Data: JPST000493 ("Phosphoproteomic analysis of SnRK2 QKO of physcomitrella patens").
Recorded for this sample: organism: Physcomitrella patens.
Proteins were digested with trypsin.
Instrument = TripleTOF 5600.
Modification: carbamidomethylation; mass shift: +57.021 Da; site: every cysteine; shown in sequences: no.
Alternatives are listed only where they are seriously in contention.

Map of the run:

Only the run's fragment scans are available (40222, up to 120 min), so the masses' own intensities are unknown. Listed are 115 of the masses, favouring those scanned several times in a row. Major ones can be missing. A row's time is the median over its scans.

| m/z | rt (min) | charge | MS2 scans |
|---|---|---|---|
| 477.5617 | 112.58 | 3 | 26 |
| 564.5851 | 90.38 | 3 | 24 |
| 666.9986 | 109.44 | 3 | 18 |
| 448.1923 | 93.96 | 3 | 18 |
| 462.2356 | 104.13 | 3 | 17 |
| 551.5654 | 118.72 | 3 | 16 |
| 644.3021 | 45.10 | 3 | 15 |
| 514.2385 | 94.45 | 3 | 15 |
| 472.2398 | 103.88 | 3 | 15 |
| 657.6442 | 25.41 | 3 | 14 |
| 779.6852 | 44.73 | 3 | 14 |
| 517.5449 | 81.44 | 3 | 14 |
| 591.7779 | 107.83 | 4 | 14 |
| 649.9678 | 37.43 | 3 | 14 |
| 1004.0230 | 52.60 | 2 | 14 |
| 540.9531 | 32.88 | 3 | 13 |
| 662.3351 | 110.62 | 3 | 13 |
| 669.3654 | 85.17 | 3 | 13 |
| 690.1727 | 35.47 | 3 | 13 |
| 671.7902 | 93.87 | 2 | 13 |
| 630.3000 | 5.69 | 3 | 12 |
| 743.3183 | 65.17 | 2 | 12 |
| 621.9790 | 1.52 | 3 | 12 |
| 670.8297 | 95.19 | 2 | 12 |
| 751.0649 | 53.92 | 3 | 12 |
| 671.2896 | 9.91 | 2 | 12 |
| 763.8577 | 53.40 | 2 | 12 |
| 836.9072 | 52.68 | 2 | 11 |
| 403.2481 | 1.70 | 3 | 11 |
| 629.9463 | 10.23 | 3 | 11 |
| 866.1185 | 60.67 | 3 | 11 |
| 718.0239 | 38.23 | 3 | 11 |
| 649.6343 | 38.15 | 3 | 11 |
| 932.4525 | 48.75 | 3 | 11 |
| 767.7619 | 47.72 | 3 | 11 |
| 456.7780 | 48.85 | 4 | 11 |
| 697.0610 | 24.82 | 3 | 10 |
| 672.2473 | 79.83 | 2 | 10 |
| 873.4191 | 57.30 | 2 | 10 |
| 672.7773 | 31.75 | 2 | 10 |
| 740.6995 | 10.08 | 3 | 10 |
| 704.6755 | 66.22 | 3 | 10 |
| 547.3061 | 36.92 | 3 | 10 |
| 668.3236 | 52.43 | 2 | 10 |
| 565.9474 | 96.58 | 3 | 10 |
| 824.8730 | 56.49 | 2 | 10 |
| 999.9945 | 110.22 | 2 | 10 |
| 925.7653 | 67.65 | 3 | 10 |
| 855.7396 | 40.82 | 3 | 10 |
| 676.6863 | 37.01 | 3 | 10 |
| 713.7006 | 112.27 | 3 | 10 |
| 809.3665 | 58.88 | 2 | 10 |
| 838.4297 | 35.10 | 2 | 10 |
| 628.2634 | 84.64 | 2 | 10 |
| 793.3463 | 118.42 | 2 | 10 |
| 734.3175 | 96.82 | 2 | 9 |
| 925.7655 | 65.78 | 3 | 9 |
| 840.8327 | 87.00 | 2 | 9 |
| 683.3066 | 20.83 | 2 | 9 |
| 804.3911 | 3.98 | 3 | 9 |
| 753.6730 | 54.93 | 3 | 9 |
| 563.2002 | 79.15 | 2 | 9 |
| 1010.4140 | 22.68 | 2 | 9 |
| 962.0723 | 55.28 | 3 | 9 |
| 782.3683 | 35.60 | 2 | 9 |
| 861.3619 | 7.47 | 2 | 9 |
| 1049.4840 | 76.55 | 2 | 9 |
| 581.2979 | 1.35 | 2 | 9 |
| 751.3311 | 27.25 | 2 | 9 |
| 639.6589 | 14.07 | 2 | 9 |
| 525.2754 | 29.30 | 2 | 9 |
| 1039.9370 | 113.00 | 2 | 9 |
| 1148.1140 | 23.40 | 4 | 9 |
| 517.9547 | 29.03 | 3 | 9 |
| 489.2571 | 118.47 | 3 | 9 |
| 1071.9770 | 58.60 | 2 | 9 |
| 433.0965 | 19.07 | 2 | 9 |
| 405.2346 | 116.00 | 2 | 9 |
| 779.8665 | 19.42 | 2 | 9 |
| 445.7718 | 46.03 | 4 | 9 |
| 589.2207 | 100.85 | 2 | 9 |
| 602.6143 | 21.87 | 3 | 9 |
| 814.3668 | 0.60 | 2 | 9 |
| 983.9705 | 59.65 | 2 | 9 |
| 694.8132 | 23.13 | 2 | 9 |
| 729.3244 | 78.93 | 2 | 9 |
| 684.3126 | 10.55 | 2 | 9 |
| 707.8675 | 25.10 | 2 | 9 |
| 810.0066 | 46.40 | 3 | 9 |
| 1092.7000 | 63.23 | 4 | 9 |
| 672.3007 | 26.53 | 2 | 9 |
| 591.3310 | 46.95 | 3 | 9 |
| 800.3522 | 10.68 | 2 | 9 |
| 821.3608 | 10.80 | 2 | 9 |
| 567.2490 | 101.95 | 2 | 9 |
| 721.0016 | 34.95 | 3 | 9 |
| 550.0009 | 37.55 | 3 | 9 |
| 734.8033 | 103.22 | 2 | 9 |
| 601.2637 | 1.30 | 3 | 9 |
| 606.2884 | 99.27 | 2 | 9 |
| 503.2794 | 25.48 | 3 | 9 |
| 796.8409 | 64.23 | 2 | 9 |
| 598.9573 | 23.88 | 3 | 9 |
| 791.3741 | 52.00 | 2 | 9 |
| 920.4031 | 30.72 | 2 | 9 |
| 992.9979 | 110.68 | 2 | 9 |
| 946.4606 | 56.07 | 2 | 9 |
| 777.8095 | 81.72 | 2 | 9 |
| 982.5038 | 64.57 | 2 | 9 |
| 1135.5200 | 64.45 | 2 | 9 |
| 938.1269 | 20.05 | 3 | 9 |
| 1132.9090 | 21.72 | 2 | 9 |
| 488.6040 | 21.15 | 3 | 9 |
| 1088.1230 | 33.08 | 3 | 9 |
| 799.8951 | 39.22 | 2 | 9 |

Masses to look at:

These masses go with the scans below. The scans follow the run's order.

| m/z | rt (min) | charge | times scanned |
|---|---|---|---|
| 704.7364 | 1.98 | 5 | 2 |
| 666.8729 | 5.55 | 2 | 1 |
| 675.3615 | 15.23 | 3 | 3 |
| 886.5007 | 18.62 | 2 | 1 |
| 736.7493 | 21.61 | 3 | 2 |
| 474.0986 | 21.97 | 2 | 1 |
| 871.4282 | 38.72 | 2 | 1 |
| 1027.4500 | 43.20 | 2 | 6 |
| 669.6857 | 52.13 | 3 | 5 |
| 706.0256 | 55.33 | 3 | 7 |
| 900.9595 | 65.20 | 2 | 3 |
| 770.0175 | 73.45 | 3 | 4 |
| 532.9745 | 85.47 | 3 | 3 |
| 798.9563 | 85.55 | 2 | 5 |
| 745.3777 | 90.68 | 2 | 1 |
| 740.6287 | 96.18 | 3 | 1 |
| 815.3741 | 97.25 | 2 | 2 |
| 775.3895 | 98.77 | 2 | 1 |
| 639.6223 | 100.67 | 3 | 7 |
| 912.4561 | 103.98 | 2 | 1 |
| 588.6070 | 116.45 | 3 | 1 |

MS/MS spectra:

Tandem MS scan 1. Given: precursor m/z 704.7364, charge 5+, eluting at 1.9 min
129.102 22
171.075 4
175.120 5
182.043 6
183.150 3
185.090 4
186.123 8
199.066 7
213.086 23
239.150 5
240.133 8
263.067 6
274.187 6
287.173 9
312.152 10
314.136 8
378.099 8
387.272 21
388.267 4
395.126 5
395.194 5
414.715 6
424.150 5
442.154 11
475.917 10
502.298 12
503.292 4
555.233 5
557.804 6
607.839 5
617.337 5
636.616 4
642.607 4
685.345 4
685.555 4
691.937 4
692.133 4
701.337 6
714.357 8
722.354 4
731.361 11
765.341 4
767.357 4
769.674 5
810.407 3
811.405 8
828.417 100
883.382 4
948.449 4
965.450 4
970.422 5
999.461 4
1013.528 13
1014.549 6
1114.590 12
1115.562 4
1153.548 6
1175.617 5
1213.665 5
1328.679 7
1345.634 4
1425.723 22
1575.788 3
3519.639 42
Best candidate: DM[Oxidation]DQKPLGS[Phospho]PKRENVDSTPDVTGKPNDDLVR (45%) / DM[Oxidation]DQKPLGSPKRENVDS[Phospho]TPDVTGKPNDDLVR (45%) / DM[Oxidation]DQKPLGSPKRENVDST[Phospho]PDVTGKPNDDLVR (10%)
Positional isomers that this scan does not fully resolve.
Peak annotations for the leading candidate:
175.120	y1
186.123	internal GK
213.086	internal PD
263.067	b2
274.187	y2
287.173	internal TGK
314.136	internal TPD
378.099	b3
387.272	y3
414.715	y7^2+
442.154	b4-CH4SO
475.917	y13^3+
502.298	y4
557.804	y10^2+
617.337	y5
691.937	prec-CH4SO^5+
692.133	prec-CH4SO^5+ 13C
701.337	prec-NH3^5+
731.361	y6
769.674	b20^3+
810.407	y7-H2O
811.405	y7-NH3
828.417	y7
883.382	b8-H2O
948.449	b17-H3PO4^2+
970.422	b9-H3PO4
1013.528	y9
1114.590	y10
1213.665	y11
1328.679	y12
1425.723	y13
3519.639	prec

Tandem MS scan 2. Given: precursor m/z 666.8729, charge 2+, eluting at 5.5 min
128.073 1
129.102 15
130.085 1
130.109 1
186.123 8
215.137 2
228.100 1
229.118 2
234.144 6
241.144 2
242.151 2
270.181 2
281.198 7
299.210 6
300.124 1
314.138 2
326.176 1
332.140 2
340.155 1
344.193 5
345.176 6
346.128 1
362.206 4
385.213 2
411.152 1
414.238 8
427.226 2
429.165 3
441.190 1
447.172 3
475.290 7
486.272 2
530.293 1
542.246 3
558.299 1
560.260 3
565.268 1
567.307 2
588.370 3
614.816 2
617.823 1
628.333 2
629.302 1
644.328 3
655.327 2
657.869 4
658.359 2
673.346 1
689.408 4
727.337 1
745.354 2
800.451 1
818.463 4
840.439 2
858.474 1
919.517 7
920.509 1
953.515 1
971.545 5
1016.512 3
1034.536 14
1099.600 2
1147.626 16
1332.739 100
Best candidate: GKLDTETLLQSK (99%)
Peak annotations:
129.102	y1-H2O
130.085	y1-NH3
186.123	b2
215.137	internal TL
229.118	internal LD
234.144	y2
242.151	internal LQ
281.198	b3-H2O
299.210	b3
344.193	y3-H2O
345.176	y3-NH3
346.128	internal DTE
362.206	y3
414.238	b4
447.172	internal DTET
475.290	y4
486.272	b9^2+
588.370	y5
644.328	b6
657.869	prec-H2O^2+
658.359	prec-NH3^2+
689.408	y6
800.451	y7-H2O
818.463	y7
840.439	b8-H2O
919.517	y8
953.515	b9-H2O
971.545	b9
1016.512	y9-H2O
1034.536	y9
1099.600	b10
1147.626	y10
1332.739	prec

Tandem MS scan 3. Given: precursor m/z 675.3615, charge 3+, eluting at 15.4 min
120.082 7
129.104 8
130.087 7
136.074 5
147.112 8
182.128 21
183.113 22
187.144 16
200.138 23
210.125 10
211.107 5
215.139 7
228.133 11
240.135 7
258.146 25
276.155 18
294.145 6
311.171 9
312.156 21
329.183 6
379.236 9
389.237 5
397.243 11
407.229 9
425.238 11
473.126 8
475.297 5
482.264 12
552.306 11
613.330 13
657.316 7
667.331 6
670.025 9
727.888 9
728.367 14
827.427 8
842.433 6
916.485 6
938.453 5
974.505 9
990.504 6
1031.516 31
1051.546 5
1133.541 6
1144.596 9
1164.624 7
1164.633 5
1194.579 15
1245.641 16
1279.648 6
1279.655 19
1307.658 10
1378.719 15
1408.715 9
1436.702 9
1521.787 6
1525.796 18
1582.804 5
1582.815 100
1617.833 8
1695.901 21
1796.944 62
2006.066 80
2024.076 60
Best candidate: QVTLGFVDLLRDDYIEK (99%)
Peak annotations:
120.082	imm. F
129.104	y1-H2O
130.087	y1-NH3
136.074	imm. Y
147.112	y1
187.144	internal TL-CO
200.138	a2
210.125	b2-H2O
211.107	b2-NH3
215.139	internal TL
228.133	b2
258.146	y2-H2O
276.155	y2
311.171	b3-H2O
312.156	b3-NH3
329.183	b3
389.237	y3
425.238	b4-NH3
482.264	b5-NH3
552.306	y4
667.331	y5
727.888	b13-H2O^2+
728.367	b13-NH3^2+
842.433	b8-H2O
938.453	y7
1051.546	y8
1164.624	y9
1279.655	y10
1378.719	y11
1525.796	y12
1582.815	y13
1617.833	b14-H2O
1695.901	y14
1796.944	y15
2024.076	prec

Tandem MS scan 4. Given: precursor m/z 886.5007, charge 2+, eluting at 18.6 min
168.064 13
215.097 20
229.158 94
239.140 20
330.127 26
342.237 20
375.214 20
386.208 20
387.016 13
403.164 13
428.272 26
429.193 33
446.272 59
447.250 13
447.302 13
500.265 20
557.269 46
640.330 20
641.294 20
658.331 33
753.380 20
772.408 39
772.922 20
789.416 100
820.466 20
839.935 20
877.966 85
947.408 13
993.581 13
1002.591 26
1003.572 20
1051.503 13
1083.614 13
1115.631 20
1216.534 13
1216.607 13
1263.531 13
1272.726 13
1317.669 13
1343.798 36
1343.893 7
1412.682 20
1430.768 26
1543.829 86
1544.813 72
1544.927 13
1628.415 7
Best candidate: DVDVPVVGGHAGITILPL (85%)
Peak annotations:
215.097	b2
229.158	y2
330.127	b3
342.237	y3
429.193	b4
772.408	b16^2+
877.966	prec-NH3^2+
1216.607	b13
1317.669	b14
1343.798	y14
1430.768	b15
1543.829	b16

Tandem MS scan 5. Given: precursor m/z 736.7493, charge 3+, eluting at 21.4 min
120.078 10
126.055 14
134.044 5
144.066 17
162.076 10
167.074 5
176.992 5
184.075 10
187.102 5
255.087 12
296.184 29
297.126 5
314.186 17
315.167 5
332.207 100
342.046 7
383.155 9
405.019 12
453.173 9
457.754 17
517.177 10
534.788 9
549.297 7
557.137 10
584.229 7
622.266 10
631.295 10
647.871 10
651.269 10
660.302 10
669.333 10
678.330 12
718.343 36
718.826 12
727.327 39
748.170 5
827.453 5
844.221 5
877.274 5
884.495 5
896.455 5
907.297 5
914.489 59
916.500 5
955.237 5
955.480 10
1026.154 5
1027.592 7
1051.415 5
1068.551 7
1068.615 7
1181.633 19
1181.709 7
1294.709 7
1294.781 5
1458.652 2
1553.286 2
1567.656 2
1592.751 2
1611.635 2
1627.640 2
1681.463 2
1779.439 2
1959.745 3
Best candidate: AGPVQLPYELLIPTSGPGLTGK (55%)
Peak annotations:
457.754	y10^2+
549.297	b6-NH3
914.489	y10
955.480	b9
1027.592	y11
1068.551	b10
1181.633	b11
1294.709	b12

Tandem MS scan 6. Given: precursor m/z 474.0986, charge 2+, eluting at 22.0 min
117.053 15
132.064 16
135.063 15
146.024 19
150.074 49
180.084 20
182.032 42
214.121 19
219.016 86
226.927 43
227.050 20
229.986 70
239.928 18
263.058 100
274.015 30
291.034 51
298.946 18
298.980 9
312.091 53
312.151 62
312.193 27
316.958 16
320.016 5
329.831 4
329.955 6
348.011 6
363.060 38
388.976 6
Best candidate: unknown

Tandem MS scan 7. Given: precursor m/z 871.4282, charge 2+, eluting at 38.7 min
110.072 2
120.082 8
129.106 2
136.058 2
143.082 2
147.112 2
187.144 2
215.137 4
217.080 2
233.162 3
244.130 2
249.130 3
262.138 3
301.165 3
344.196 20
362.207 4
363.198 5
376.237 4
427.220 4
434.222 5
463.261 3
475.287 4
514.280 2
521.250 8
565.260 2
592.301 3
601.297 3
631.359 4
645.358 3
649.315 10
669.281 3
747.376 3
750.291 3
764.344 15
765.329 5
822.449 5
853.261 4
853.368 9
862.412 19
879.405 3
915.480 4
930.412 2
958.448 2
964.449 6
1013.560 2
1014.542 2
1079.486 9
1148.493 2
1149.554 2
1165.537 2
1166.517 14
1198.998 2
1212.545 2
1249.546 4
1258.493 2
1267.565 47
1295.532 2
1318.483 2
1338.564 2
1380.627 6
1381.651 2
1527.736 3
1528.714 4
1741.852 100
Best candidate: LTFITSDTVDGASATDK (99%)
Peak annotations:
120.082	imm. F
147.112	y1
187.144	a2
215.137	b2
217.080	internal DT
244.130	y2-H2O
262.138	y2
344.196	b3-H2O
362.207	b3
434.222	y4
475.287	b4
521.250	y5
592.301	y6
645.358	b6-H2O
649.315	y7
764.344	y8
862.412	prec-H2O^2+
964.449	y10
1079.486	y11
1148.493	y12-H2O
1166.517	y12
1249.546	y13-H2O
1267.565	y13
1380.627	y14
1527.736	y15
1741.852	prec

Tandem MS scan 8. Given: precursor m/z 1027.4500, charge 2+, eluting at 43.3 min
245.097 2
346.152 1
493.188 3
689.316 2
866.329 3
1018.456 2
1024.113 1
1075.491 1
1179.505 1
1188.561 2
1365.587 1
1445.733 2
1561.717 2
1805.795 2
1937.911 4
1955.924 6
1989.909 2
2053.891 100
Best candidate: [Gln->pyro-Glu]-QHPM[Oxidation]PVSVEAIGSSSS[Phospho]SFK (20%) / [Gln->pyro-Glu]-QHPM[Oxidation]PVSVEAIGSSSSS[Phospho]FK (20%) / [Gln->pyro-Glu]-QHPM[Oxidation]PVSVEAIGSSS[Phospho]SSFK (15%) / [Gln->pyro-Glu]-QHPM[Oxidation]PVSVEAIGSS[Phospho]SSSFK (15%)
Positional isomers that this scan does not fully resolve.
Peak annotations for the leading candidate:
346.152	b3
493.188	b4
689.316	b6
866.329	y8
1018.456	prec-H2O^2+
1075.491	b10
1179.505	y11
1188.561	b11
1365.587	y13
1561.717	y15
1805.795	y17
2053.891	prec

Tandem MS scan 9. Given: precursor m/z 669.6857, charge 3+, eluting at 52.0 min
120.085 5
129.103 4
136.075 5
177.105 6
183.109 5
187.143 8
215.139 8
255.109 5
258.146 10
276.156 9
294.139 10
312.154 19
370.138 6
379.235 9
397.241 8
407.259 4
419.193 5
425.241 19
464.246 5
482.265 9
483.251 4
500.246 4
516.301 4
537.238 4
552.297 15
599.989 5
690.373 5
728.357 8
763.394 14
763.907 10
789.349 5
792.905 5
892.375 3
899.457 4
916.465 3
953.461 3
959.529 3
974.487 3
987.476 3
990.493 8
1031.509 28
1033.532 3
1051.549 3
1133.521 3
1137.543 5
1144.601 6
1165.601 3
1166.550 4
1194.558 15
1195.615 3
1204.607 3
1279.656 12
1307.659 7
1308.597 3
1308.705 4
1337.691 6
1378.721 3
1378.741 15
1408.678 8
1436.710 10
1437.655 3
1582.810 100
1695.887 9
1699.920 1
Relative to scan 3, this peptide measures about 17.03 Da lighter. The peaks in common include scan 3's y2, y4, y8, y10, y11, y13 and y14. Shifted by that mass: scan 3's b3 to 312.154.
Best candidate: [Gln->pyro-Glu]-QVTLGFVDLLRDDYIEK (99%)
Peak annotations:
129.103	y1-H2O
136.075	imm. Y
187.143	internal TL-CO
215.139	internal TL
258.146	y2-H2O
276.156	y2
294.139	b3-H2O
312.154	b3
419.193	internal GFVD
425.241	b4
464.246	b5-H2O
482.265	b5
500.246	internal LRDD
552.297	y4
763.394	y12^2+
1033.532	y8-H2O
1051.549	y8
1279.656	y10
1378.721	y11
1582.810	y13
1695.887	y14

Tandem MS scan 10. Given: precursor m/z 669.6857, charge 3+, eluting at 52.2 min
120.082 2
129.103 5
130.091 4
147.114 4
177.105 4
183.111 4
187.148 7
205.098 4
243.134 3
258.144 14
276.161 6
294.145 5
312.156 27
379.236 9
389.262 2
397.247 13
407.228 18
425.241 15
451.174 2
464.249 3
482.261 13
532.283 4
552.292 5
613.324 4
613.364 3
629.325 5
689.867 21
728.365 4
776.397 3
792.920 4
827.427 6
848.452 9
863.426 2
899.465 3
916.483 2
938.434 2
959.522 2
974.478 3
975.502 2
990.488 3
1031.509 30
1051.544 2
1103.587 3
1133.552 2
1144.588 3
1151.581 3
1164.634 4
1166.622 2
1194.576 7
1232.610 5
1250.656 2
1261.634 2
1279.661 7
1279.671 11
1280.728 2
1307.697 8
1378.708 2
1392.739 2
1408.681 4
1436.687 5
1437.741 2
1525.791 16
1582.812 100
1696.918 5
The same precursor as scan 9 and at about the same time. Recurring here: that scan's b3, b4, b5, y8, y10, y11 and y13.
Best candidate: [Gln->pyro-Glu]-QVTLGFVDLLRDDYIEK (99%)
Peak annotations:
120.082	imm. F
129.103	y1-H2O
147.114	y1
183.111	a2
205.098	internal GF
243.134	internal IE
258.144	y2-H2O
294.145	b3-H2O
312.156	b3
397.247	a4
407.228	b4-H2O
425.241	b4
464.249	b5-H2O
482.261	b5
629.325	b6
689.867	y11^2+
728.365	b13^2+
848.452	y14^2+
1051.544	y8
1164.634	y9
1261.634	y10-H2O
1279.661	y10
1378.708	y11
1437.741	b13-H2O
1525.791	y12
1582.812	y13

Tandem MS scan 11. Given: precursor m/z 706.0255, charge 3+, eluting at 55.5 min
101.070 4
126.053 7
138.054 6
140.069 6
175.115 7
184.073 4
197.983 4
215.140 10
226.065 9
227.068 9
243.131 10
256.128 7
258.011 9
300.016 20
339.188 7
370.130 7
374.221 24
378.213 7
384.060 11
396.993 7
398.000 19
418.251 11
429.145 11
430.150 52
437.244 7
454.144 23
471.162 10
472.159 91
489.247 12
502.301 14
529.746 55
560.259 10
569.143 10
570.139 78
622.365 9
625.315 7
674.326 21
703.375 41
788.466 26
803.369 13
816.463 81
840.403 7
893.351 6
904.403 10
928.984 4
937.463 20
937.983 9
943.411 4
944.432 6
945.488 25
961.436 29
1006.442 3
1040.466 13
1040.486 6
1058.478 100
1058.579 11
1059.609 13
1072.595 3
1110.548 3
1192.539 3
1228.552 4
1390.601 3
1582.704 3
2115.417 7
Best candidate: LEPPPPLSGGLPGTENADQAR (99%)
Peak annotations:
101.070	imm. Q
215.140	a2
243.131	b2
256.128	internal PGT
374.221	y3
437.244	b4
489.247	y4
502.301	internal PPPPL
529.746	y10^2+
625.315	y19^3+
674.326	y6
803.369	y7
904.403	y8
937.463	y19^2+
943.411	y9-H2O
945.488	b10
961.436	y9
1040.466	y10-H2O
1058.478	y10
1058.579	b11

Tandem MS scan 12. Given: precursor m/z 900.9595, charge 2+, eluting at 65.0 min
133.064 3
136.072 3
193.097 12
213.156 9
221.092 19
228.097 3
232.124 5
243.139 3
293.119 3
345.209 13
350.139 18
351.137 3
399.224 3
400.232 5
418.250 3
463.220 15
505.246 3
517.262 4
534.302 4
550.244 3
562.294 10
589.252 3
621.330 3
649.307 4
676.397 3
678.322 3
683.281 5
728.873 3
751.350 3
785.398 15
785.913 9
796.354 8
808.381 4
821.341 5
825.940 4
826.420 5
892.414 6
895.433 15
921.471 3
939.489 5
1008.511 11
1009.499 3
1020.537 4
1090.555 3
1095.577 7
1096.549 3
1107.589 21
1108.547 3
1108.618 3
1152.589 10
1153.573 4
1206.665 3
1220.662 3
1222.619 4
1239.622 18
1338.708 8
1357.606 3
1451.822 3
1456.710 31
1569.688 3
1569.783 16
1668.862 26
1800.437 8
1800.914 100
Best candidate: GYELVSGGTENHLVLVN (99%)
Peak annotations:
193.097	a2
221.092	b2
345.209	y3
350.139	b3
463.220	b4
562.294	b5
649.307	b6
785.398	b15^2+
825.940	b16-H2O^2+
826.420	b16-NH3^2+
1020.537	y9-H2O
1095.577	y10
1152.589	y11
1222.619	y12-NH3
1239.622	y12
1338.708	y13
1456.710	b14
1569.783	b15
1668.862	b16
1800.914	prec

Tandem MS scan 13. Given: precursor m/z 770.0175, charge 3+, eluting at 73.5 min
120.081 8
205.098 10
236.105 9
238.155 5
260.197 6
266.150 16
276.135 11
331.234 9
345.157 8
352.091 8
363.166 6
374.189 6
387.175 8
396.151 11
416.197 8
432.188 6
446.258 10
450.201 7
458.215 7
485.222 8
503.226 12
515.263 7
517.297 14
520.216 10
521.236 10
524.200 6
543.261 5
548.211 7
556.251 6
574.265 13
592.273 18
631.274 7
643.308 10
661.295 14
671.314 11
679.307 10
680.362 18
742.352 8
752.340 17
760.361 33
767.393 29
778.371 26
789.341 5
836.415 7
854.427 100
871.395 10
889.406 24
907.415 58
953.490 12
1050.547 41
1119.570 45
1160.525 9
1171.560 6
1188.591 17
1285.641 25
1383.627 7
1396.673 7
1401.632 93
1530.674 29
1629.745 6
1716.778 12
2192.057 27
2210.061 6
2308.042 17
Best candidate: FGASSAASVEPSS[Phospho]PVSSYADALK (95%)
Peak annotations:
120.081	imm. F
205.098	b2
260.197	y2
276.135	b3
331.234	y3
345.157	b4-H2O
352.091	internal PSS[Phospho]
363.166	b4
432.188	b5-H2O
446.258	y4
450.201	b5
503.226	b6-H2O
517.297	y5
521.236	b6
548.211	internal PSS[Phospho]PV
574.265	b7-H2O
592.273	b7
661.295	b8-H2O
679.307	b8
680.362	y6
760.361	b9-H2O
767.393	y7
778.371	b9
836.415	y8-H2O
854.427	y8
889.406	b10-H2O
907.415	b10
953.490	y9
1050.547	y10
1119.570	y11-H3PO4
1160.525	b13-H3PO4
1383.627	y13-H2O
1401.632	y13
1530.674	y14
1629.745	y15
1716.778	y16
2308.042	prec

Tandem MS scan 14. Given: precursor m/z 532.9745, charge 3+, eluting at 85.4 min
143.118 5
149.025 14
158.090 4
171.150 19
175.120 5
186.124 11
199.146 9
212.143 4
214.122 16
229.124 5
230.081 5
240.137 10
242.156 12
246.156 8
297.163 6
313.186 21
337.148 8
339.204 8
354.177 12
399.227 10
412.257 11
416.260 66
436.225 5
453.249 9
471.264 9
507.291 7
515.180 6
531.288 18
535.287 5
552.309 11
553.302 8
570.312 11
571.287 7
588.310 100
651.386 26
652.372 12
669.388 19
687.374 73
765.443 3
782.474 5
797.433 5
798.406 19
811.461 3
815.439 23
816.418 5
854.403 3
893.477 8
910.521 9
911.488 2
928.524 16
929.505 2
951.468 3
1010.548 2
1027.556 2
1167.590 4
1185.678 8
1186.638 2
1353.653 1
Best candidate: VVNVGTVLQVGDGIAR (99%)
Peak annotations:
158.090	y1-NH3
171.150	a2
175.120	y1
199.146	b2
246.156	y2
313.186	b3
412.257	b4
416.260	y4
531.288	y5
552.309	b6-H2O
553.302	b6-NH3
571.287	y6-NH3
588.310	y6
651.386	b7-H2O
652.372	b7-NH3
669.388	b7
687.374	y7
765.443	b8-NH3
782.474	b8
797.433	y8-H2O
798.406	y8-NH3
815.439	y8
910.521	b9
911.488	y9-NH3
928.524	y9
1010.548	y10-NH3
1185.678	y12

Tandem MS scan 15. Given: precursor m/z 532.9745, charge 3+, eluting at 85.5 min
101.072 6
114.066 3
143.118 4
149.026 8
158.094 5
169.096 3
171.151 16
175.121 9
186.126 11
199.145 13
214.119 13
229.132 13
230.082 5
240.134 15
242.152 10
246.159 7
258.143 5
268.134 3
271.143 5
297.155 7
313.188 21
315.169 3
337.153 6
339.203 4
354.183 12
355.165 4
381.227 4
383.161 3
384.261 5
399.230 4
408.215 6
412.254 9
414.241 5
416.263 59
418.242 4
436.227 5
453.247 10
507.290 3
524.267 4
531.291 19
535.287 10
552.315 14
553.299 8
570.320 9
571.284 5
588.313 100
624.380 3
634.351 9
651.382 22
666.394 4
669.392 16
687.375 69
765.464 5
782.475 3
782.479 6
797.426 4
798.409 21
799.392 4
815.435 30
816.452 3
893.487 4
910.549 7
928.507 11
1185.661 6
Same precursor as scan 14 and at about the same time. The peaks in common include that scan's y2, y4, y5, y6, y7, y8, y9 and y12.
Best candidate: VVNVGTVLQVGDGIAR (99%)
Peak annotations:
101.072	imm. Q
158.094	y1-NH3
171.151	a2
175.121	y1
186.126	internal VN-CO
199.145	b2
214.119	internal VN
229.132	y2-NH3
240.134	internal VGT-H2O
242.152	internal LQ
246.159	y2
258.143	internal VGT
271.143	internal NVG
313.188	b3
384.261	a4
399.230	y4-NH3
408.215	y8^2+
412.254	b4
416.263	y4
531.291	y5
552.315	b6-H2O
553.299	b6-NH3
570.320	b6
571.284	y6-NH3
588.313	y6
634.351	y13-NH3^2+
651.382	b7-H2O
669.392	b7
687.375	y7
765.464	b8-NH3
782.475	b8
797.426	y8-H2O
798.409	y8-NH3
815.435	y8
910.549	b9
928.507	y9
1185.661	y12

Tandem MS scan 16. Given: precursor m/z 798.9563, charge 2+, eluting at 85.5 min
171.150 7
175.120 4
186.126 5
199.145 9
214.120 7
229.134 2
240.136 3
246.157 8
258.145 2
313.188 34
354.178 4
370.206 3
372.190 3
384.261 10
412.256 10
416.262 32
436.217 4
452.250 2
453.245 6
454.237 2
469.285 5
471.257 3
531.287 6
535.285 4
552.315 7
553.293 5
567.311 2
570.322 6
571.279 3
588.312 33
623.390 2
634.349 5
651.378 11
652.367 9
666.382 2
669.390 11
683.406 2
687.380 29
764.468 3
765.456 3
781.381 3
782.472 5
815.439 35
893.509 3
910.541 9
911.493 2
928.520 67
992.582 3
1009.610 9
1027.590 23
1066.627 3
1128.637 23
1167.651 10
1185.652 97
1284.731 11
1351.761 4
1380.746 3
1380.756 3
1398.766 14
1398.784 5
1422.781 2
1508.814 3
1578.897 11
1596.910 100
Same neutral mass as scan 14, at another charge and at about the same time. Shared peaks include scan 14's y2, y4, y5, y6, y7, y8, y9 and y12.
Best candidate: VVNVGTVLQVGDGIAR (99%)
Peak annotations:
171.150	a2
175.120	y1
186.126	internal VN-CO
199.145	b2
214.120	internal VN
240.136	internal VGT-H2O
246.157	y2
258.145	internal VGT
313.188	b3
372.190	internal NVGT
384.261	a4
412.256	b4
416.262	y4
452.250	b5-NH3
469.285	b5
531.287	y5
552.315	b6-H2O
553.293	b6-NH3
570.322	b6
571.279	y6-NH3
588.312	y6
634.349	y13-NH3^2+
651.378	b7-H2O
652.367	b7-NH3
669.390	b7
687.380	y7
764.468	b8-H2O
765.456	b8-NH3
782.472	b8
815.439	y8
893.509	b9-NH3
910.541	b9
911.493	y9-NH3
928.520	y9
992.582	b10-NH3
1009.610	b10
1027.590	y10
1066.627	b11
1128.637	y11
1167.651	y12-H2O
1185.652	y12
1284.731	y13
1351.761	b14
1380.756	y14-H2O
1398.766	y14
1422.781	b15
1596.910	prec

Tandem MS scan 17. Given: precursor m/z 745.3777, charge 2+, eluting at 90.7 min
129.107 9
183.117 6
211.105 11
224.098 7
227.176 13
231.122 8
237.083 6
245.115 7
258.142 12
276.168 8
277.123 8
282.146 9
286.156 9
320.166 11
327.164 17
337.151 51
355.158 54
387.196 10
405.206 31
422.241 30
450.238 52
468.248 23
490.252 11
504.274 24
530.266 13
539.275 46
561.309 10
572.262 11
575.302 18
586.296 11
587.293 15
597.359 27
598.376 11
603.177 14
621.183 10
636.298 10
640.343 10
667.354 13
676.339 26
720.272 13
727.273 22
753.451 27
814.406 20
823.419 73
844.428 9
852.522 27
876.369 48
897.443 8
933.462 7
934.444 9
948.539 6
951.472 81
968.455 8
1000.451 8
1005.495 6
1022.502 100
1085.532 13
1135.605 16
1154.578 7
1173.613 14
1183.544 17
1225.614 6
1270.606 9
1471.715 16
Best candidate: [Gln->pyro-Glu]-QVGSLAQFTAVEEK (99%)
Peak annotations:
211.105	b2
258.142	y2-H2O
327.164	a4
337.151	b4-H2O
355.158	b4
450.238	b5-H2O
468.248	b5
504.274	y4
539.275	b6
575.302	y5
667.354	b7
676.339	y6
814.406	b8
823.419	y7
897.443	b9-H2O
933.462	y8-H2O
934.444	y8-NH3
951.472	y8
1005.495	y9-NH3
1022.502	y9
1135.605	y10

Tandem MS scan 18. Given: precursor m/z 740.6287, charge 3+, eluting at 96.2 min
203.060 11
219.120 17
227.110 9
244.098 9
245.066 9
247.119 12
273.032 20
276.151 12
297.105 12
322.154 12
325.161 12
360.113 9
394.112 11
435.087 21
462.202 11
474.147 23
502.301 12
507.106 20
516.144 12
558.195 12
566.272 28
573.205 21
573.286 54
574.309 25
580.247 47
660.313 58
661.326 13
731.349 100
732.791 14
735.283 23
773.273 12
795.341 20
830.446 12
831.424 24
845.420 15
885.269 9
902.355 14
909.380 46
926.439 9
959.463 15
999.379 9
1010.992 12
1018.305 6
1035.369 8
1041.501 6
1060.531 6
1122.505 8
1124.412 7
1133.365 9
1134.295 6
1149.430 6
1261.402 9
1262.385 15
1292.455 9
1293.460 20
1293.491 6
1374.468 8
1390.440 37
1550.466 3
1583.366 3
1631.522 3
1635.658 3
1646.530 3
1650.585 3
Best candidate: M[Oxidation]VGSAGSES[Phospho]DDEEVASPEAEK (60%) / M[Oxidation]VGSAGS[Phospho]ESDDEEVASPEAEK (25%)
Positional isomers that this scan does not fully resolve.
Peak annotations for the leading candidate:
219.120	a2
276.151	y2
322.154	y6-NH3^2+
462.202	b5
573.286	y5
660.313	y6
731.349	y7
735.283	b8
959.463	y9
1261.402	b12
1292.455	b13-H3PO4
1390.440	b13

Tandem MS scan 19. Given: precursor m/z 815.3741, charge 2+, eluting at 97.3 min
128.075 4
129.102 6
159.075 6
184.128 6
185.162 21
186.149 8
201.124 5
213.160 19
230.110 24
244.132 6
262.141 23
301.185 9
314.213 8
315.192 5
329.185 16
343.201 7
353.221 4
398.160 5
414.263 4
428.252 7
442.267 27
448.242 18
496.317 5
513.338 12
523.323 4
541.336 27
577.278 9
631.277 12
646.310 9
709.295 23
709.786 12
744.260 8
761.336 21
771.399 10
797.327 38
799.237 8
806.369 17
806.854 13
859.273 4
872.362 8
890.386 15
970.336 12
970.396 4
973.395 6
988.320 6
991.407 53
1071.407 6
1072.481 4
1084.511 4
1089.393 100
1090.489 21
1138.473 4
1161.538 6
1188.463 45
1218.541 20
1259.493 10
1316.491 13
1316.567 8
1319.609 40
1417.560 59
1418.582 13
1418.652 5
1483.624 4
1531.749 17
Best candidate: IVTGAVTEDS[Phospho]ESVDK (90%)
Peak annotations:
129.102	y1-H2O
159.075	internal TG
185.162	a2
201.124	internal VT
213.160	b2
244.132	y2-H2O
262.141	y2
314.213	b3
329.185	internal VTGA
343.201	y3-H2O
353.221	b4-H2O
442.267	b5
448.242	y4
513.338	a6
523.323	b6-H2O
541.336	b6
577.278	y5
646.310	y6-H3PO4
709.295	y13^2+
761.336	y7-H3PO4
806.369	prec-H2O^2+
806.854	prec-NH3^2+
890.386	y8-H3PO4
970.336	y8-H2O
991.407	y9-H3PO4
1071.407	y9-H2O
1084.511	b11-H3PO4
1089.393	y9
1090.489	y10-H3PO4
1161.538	y11-H3PO4
1188.463	y10
1218.541	y12-H3PO4
1259.493	y11
1319.609	y13-H3PO4
1417.560	y13
1418.652	y14-H3PO4
1483.624	b14

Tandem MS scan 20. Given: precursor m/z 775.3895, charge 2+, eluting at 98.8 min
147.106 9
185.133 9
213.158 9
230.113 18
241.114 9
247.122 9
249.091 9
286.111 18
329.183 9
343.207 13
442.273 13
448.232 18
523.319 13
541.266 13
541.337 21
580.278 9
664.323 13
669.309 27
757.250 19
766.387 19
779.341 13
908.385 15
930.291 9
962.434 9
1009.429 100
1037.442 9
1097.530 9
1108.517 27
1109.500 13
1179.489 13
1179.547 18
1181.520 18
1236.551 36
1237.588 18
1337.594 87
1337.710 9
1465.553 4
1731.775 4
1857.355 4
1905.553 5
Compared with scan 19, the neutral mass is about 79.97 Da lighter. Shared peaks include that scan's b2, b5, b6 and y4. Shifted by that mass, divided by the ion's charge: that scan's y9 to 1009.429, y10 to 1108.517, y11 to 1179.547, y13 to 1337.594, y13^2+ to 669.309.
Best candidate: IVTGAVTEDSESVDK (90%)
Peak annotations:
213.158	b2
230.113	internal TGA
329.183	internal VTGA
442.273	b5
448.232	y4
523.319	b6-H2O
541.337	b6
664.323	y6
669.309	y13^2+
766.387	prec-H2O^2+
779.341	y7
908.385	y8
1009.429	y9
1108.517	y10
1179.547	y11
1236.551	y12
1337.594	y13

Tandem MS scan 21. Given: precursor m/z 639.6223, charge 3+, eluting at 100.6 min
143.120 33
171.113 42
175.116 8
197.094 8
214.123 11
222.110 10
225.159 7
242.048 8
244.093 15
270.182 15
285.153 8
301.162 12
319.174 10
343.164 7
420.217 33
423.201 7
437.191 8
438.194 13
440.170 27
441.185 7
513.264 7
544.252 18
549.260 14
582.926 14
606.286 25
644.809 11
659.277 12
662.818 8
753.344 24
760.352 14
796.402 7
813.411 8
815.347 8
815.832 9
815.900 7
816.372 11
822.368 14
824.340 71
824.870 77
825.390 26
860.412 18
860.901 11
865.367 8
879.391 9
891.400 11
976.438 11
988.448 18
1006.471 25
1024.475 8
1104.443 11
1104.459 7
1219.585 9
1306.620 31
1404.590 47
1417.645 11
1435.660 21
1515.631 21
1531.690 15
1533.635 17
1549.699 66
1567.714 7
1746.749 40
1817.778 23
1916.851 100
Best candidate: VAVNESGRPSS[Phospho]FGETSGR (90%) / VAVNESGRPS[Phospho]SFGETSGR (5%)
Positional isomers that this scan does not fully resolve.
Peak annotations for the leading candidate:
143.120	a2
171.113	b2
175.116	y1
244.093	internal NE
270.182	b3
285.153	internal AVN
301.162	y3-H2O
319.174	y3
420.217	y4
513.264	b5
549.260	y5
606.286	y6
659.277	y12^2+
753.344	y7
796.402	b8-NH3
813.411	b8
815.347	y15-H2O^2+
815.832	y15-NH3^2+
822.368	y8-H3PO4
824.340	y15^2+
860.412	y17-H3PO4^2+
865.367	y16-NH3^2+
1006.471	y10-H3PO4
1104.443	y10
1219.585	y12-H3PO4
1306.620	y13-H3PO4
1404.590	y13
1435.660	y14-H3PO4
1515.631	y14-H2O
1533.635	y14
1549.699	y15-H3PO4
1746.749	y16
1817.778	y17
1916.851	prec

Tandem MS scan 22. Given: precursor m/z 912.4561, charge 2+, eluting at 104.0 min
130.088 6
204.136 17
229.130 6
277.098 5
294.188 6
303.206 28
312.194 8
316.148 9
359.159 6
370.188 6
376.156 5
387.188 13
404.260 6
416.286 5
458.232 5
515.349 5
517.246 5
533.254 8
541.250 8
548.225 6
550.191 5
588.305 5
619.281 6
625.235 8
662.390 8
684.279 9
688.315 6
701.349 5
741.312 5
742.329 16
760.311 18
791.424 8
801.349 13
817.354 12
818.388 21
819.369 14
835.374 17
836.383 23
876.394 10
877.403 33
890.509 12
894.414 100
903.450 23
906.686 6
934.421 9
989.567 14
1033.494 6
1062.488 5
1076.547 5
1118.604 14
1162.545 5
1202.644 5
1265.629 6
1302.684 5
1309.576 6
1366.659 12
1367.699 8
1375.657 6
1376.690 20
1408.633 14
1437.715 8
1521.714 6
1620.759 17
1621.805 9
Best candidate: VTDAATM[Oxidation]EVVEM[Oxidation]VLVGK (99%)
Peak annotations:
130.088	y1-NH3
204.136	y2
303.206	y3
316.148	b3
359.159	internal TDAA
376.156	internal M[Oxidation]EV
387.188	b4
416.286	y4
458.232	b5
515.349	y5
662.390	y6
791.424	y7
817.354	b8-H2O
890.509	y8
903.450	prec-H2O^2+
934.421	b9
989.567	y9
1033.494	b10
1118.604	y10
1162.545	b11
1265.629	y11
1309.576	b12
1408.633	b13
1437.715	y13
1521.714	b14
1620.759	b15

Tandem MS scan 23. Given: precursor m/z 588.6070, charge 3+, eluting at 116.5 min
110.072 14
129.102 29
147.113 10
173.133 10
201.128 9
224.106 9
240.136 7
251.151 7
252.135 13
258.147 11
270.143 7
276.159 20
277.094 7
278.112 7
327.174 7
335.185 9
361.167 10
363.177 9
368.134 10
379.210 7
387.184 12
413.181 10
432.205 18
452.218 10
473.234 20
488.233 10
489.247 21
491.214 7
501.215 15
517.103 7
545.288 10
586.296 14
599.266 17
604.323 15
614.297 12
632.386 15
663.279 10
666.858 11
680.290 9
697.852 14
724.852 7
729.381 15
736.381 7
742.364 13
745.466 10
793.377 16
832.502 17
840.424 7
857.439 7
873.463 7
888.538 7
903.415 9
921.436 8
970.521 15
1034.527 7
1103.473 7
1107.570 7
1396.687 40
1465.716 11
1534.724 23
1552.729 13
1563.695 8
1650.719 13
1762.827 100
Best candidate: LSS[Phospho]PGAHLQIQM[Oxidation]EEK (65%) / LS[Phospho]SPGAHLQIQM[Oxidation]EEK (35%)
Positional isomers that this scan does not fully resolve.
Peak annotations for the leading candidate:
110.072	imm. H
129.102	y1-H2O
147.113	y1
258.147	y2-H2O
270.143	b3-H3PO4
276.159	y2
363.177	internal PGAH
379.210	internal HLQ
387.184	y3-H2O
413.181	b8-H2O^2+
452.218	y7-H2O^2+
488.233	y4-CH4SO
586.296	y9^2+
604.323	internal PGAHLQ
680.290	y5
729.381	y6-CH4SO
793.377	y6
857.439	y7-CH4SO
873.463	b9-H3PO4
903.415	y7-H2O
921.436	y7
970.521	y8-CH4SO
1034.527	y8
1396.687	y12
1465.716	y13-H3PO4
1552.729	y14-H3PO4
1563.695	y13
1650.719	y14

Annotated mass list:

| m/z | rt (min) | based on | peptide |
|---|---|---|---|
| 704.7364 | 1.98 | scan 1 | DM[Oxidation]DQKPLGS[Phospho]PKRENVDSTPDVTGKPNDDLVR (site uncertain) |
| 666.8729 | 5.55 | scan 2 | GKLDTETLLQSK |
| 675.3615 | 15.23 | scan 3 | QVTLGFVDLLRDDYIEK |
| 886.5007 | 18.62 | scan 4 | DVDVPVVGGHAGITILPL |
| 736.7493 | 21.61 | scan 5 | AGPVQLPYELLIPTSGPGLTGK (uncertain) |
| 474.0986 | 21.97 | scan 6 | unknown |
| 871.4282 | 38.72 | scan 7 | LTFITSDTVDGASATDK |
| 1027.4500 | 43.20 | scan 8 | [Gln->pyro-Glu]-QHPM[Oxidation]PVSVEAIGSSSS[Phospho]SFK (only a guess) |
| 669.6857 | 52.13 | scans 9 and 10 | [Gln->pyro-Glu]-QVTLGFVDLLRDDYIEK |
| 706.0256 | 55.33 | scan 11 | LEPPPPLSGGLPGTENADQAR |
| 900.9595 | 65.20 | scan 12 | GYELVSGGTENHLVLVN |
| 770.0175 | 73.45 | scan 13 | FGASSAASVEPSS[Phospho]PVSSYADALK |
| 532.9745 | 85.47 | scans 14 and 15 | VVNVGTVLQVGDGIAR |
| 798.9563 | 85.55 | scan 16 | VVNVGTVLQVGDGIAR |
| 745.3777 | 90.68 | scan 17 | [Gln->pyro-Glu]-QVGSLAQFTAVEEK |
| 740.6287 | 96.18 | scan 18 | M[Oxidation]VGSAGSES[Phospho]DDEEVASPEAEK (site uncertain) |
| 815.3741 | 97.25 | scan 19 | IVTGAVTEDS[Phospho]ESVDK |
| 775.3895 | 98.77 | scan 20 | IVTGAVTEDSESVDK |
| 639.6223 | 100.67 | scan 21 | VAVNESGRPSS[Phospho]FGETSGR (site uncertain) |
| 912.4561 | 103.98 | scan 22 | VTDAATM[Oxidation]EVVEM[Oxidation]VLVGK |
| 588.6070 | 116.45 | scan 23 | LSS[Phospho]PGAHLQIQM[Oxidation]EEK (site uncertain) |